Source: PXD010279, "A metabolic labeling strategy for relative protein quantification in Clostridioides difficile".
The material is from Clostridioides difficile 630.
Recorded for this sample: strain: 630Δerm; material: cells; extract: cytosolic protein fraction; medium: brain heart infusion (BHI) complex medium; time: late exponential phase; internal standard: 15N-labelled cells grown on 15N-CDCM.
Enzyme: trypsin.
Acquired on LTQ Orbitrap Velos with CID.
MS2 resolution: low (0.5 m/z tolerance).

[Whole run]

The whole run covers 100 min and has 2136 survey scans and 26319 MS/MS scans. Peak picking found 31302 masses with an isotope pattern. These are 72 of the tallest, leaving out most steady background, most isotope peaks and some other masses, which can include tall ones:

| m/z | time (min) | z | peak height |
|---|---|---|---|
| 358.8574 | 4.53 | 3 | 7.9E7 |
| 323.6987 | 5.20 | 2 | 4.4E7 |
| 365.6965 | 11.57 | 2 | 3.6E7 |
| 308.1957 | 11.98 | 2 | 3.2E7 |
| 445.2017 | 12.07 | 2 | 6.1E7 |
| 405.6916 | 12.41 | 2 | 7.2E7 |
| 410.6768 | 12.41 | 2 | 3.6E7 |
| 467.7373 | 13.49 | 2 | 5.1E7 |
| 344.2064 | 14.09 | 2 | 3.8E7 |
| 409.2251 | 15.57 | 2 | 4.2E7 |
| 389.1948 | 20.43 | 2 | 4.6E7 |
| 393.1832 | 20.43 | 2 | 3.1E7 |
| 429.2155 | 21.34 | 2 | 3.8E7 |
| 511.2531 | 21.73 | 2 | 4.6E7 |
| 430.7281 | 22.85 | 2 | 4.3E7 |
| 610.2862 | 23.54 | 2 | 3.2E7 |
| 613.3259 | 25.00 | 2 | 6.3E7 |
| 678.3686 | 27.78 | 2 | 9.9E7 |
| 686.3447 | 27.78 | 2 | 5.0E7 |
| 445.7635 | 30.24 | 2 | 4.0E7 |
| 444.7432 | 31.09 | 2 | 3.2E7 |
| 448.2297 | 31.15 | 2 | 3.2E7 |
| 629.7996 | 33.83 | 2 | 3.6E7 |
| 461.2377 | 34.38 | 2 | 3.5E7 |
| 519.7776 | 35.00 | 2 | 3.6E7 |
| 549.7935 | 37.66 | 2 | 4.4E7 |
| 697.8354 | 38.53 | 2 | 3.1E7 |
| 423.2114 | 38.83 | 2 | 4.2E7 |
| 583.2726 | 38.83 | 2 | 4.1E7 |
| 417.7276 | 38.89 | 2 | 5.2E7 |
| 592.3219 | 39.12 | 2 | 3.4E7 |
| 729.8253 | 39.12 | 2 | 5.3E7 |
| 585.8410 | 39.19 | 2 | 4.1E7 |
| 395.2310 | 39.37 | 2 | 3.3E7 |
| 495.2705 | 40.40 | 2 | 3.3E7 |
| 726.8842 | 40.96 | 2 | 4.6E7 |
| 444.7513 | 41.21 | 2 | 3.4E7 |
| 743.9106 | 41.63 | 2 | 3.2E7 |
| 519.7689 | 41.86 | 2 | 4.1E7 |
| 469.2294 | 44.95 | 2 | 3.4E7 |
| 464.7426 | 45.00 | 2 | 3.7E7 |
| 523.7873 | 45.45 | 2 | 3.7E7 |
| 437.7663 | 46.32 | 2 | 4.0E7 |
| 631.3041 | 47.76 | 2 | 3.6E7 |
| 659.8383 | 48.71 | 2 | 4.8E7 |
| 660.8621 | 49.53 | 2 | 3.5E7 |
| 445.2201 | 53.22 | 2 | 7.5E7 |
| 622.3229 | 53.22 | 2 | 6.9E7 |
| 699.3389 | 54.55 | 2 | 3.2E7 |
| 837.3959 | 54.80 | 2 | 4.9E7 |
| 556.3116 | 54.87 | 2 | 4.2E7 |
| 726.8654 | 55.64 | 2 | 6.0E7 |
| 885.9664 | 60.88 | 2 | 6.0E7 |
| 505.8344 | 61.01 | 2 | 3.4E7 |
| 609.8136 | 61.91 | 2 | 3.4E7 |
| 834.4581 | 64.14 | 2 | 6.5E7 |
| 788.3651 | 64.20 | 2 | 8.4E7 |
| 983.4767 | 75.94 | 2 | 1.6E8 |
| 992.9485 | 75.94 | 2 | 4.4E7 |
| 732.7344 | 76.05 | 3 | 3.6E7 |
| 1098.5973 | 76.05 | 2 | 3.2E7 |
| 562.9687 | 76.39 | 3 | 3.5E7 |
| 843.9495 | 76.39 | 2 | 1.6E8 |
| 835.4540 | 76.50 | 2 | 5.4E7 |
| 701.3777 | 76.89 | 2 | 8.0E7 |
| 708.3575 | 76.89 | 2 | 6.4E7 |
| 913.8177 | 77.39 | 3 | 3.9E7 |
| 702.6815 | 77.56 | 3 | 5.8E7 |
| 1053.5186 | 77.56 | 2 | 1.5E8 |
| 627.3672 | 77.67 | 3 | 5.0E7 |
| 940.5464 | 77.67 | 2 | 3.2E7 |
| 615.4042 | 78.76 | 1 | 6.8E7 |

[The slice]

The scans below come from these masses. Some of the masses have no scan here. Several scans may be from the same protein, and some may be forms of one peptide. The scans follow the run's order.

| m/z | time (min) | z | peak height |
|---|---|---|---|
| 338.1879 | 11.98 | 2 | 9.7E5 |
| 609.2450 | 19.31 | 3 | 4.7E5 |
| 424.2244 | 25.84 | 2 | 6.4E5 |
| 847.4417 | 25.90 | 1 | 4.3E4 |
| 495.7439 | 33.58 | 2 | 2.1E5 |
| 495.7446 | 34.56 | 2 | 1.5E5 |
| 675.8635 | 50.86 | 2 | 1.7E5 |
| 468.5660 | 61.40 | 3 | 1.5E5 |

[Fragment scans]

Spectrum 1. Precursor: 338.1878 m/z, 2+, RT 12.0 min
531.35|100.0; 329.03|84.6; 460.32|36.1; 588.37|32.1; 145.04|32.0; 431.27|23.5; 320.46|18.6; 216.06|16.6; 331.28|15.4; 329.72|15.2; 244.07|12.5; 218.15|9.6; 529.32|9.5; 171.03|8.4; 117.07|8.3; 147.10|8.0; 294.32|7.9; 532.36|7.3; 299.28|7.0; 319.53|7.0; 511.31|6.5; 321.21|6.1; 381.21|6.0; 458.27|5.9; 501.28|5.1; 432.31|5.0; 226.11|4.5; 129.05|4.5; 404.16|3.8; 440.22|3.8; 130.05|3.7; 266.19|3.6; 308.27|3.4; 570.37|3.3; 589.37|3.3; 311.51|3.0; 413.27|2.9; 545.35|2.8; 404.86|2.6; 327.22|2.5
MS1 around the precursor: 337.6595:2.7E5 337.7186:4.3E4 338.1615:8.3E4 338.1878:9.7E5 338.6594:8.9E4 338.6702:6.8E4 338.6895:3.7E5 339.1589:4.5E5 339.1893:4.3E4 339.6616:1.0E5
Peak assignments: a2 at 117.07 | y1-H2O at 129.05 | b2 at 145.04 | y1 at 147.10 | b3 at 216.06 | y2 at 218.15 | y5^2 at 266.19 | b4-H2O at 327.22 | precursor-H2O^2 at 329.03 | y3 at 331.28 | b5-H2O at 440.22 | b5 at 458.27 | y4 at 460.32 | a6 at 501.28 | b6-H2O at 511.31 | b6 at 529.32 | y5 at 531.35 | y5 iso1 at 532.36 | y6-H2O at 570.37 | y6 at 588.37 | y6 iso1 at 589.37
Suggested sequence: SGAELAK (prob. 99%)
Source protein: Transglutaminase-like domain-containing protein (CD630_30430, Q184N0)

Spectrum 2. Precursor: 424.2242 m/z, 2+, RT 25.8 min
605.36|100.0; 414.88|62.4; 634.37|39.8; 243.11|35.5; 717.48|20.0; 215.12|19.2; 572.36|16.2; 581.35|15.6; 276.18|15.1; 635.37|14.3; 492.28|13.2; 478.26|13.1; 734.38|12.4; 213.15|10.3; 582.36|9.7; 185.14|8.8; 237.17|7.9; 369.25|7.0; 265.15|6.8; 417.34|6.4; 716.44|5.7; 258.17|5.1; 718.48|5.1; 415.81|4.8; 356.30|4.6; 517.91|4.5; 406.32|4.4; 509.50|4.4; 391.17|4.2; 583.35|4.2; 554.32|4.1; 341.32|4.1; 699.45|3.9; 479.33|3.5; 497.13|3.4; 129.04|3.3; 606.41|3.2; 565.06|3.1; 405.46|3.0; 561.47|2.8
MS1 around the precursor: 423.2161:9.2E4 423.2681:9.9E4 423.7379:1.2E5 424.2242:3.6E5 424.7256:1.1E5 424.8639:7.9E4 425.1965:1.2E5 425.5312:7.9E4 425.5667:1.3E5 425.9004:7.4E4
Peak assignments: a2 at 215.12 | b2 at 243.11 | y2-H2O at 258.17 | y2 at 276.18 | b3 at 356.30 | y3 at 391.17 | precursor-H2O^2 at 414.88 | y4 at 492.28 | b5-H2O at 554.32 | b5 at 572.36 | y5 at 605.36 | y5 iso1 at 606.41 | y6-H2O at 716.44 | y6 at 734.38
Suggested sequence: IEITDEK (prob. 99%)
Source protein: Transglutaminase-like domain-containing protein (CD630_30430, Q184N0)

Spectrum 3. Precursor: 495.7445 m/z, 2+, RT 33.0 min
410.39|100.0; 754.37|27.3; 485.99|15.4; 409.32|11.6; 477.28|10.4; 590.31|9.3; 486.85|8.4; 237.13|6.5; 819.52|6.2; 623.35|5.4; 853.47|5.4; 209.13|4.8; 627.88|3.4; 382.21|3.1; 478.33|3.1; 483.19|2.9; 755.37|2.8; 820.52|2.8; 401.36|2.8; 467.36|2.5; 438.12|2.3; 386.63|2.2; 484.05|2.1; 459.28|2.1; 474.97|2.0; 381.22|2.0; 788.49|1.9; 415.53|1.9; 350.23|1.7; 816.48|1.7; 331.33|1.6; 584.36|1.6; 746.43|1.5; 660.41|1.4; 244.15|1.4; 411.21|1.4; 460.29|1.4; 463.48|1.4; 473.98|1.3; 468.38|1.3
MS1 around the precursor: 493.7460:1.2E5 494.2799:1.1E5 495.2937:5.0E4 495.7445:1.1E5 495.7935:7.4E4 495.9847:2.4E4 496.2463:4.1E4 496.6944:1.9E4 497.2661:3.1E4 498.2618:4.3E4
Peak assignments: a2 at 209.13 | b2 at 237.13 | y5 at 623.35 | y6 at 754.37 | y6 iso1 at 755.37 | y7 at 853.47
Suggested sequence: HVMYEGVR (prob. 99%)
Source protein: Transglutaminase-like domain-containing protein (CD630_30430, Q184N0)

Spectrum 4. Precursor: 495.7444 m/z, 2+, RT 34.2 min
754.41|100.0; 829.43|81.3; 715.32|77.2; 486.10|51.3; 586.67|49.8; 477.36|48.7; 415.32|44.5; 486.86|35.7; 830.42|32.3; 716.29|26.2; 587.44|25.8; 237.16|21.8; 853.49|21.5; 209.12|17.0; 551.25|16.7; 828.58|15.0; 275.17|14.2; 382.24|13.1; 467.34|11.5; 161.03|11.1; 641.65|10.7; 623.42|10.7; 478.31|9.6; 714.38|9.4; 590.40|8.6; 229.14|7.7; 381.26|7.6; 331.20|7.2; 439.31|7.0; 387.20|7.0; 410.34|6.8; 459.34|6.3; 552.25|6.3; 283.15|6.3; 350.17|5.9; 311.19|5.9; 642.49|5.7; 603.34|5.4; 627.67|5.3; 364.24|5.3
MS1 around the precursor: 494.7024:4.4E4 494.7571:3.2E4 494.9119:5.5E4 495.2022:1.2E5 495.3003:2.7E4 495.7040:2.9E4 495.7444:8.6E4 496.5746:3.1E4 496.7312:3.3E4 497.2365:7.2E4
Same precursor as scan 3. Recurring here: scan 3's b2, y5, y6 and y7.
Peak assignments: a2 at 209.12 | b2 at 237.16 | y3 at 331.20 | b3-H2O at 350.17 | y5 at 623.42 | y6 at 754.41 | y7 at 853.49
Suggested sequence: HVMYEGVR (prob. 98%)
Source protein: Transglutaminase-like domain-containing protein (CD630_30430, Q184N0)

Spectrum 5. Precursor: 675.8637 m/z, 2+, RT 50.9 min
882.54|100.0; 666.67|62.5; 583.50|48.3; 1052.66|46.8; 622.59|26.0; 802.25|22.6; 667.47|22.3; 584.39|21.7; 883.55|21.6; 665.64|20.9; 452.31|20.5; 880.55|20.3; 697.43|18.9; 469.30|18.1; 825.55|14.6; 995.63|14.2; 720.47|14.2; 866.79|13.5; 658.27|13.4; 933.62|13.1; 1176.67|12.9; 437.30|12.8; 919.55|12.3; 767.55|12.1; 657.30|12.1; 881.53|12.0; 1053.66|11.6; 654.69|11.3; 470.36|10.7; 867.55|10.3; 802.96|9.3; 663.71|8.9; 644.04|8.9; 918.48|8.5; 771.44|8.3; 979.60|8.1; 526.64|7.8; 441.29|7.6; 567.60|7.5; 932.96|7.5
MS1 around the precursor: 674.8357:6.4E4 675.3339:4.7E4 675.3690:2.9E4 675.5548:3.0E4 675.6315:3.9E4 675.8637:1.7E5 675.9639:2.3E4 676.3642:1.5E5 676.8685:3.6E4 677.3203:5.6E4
Peak assignments: y3 at 437.30 | a5 at 441.29 | b5-NH3 at 452.31 | b5 at 469.30 | y10^2 at 583.50 | y4 at 584.39 | precursor-H2O^2 at 666.67 | y5 at 697.43 | b8 at 767.55 | y6 at 825.55 | y7 at 882.54 | y7 iso1 at 883.55 | y8 at 995.63 | y9 at 1052.66 | y9 iso1 at 1053.66 | b11 at 1176.67
Suggested sequence: ANIGLGQIM[Oxidation]YVR (prob. 99%)
Source protein: Transglutaminase-like domain-containing protein (CD630_30430, Q184N0)

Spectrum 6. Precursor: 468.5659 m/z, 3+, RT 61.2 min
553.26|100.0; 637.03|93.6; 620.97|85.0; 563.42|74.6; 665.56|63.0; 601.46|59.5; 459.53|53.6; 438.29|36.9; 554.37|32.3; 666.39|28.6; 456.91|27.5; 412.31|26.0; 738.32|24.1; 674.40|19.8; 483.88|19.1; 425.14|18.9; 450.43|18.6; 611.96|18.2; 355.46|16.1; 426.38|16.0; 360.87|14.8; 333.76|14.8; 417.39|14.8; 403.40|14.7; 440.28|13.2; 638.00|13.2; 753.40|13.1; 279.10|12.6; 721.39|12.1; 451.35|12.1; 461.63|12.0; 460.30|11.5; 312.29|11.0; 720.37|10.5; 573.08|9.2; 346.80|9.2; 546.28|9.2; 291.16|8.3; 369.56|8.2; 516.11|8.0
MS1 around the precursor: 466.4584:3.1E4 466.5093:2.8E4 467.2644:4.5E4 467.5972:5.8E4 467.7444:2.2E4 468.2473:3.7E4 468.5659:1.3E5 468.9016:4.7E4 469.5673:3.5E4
Peak assignments: b2 at 279.10 | y3 at 291.16 | y6^2 at 333.76 | y4 at 438.29 | b8^2 at 483.88 | y5 at 553.26 | y5 iso1 at 554.37 | y10^2 at 563.42 | y11^2 at 620.97 | b6 at 738.32 | y7 at 753.40
Suggested sequence: YDKPFSLDFSGK (prob. 99%)
Source protein: Transglutaminase-like domain-containing protein (CD630_30430, Q184N0)

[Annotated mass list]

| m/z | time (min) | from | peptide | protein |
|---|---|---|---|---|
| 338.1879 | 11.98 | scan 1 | SGAELAK | Transglutaminase-like domain-containing protein (Q184N0) |
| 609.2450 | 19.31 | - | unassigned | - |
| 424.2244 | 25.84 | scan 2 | IEITDEK | Transglutaminase-like domain-containing protein (Q184N0) |
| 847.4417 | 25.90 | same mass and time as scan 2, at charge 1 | IEITDEK | Transglutaminase-like domain-containing protein (Q184N0) |
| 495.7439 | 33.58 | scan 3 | HVMYEGVR | Transglutaminase-like domain-containing protein (Q184N0) |
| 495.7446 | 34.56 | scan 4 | HVMYEGVR | Transglutaminase-like domain-containing protein (Q184N0) |
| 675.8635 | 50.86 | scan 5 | ANIGLGQIM[Oxidation]YVR | Transglutaminase-like domain-containing protein (Q184N0) |
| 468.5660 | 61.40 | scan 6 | YDKPFSLDFSGK | Transglutaminase-like domain-containing protein (Q184N0) |

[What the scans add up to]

- Scans 1, 2, 3, 4, 5 and 6: 5 peptides of Transglutaminase-like domain-containing protein (CD630_30430, Q184N0). These scans cover residues 240-247, 302-313, 316-322 and 333-351 of its 353 residues.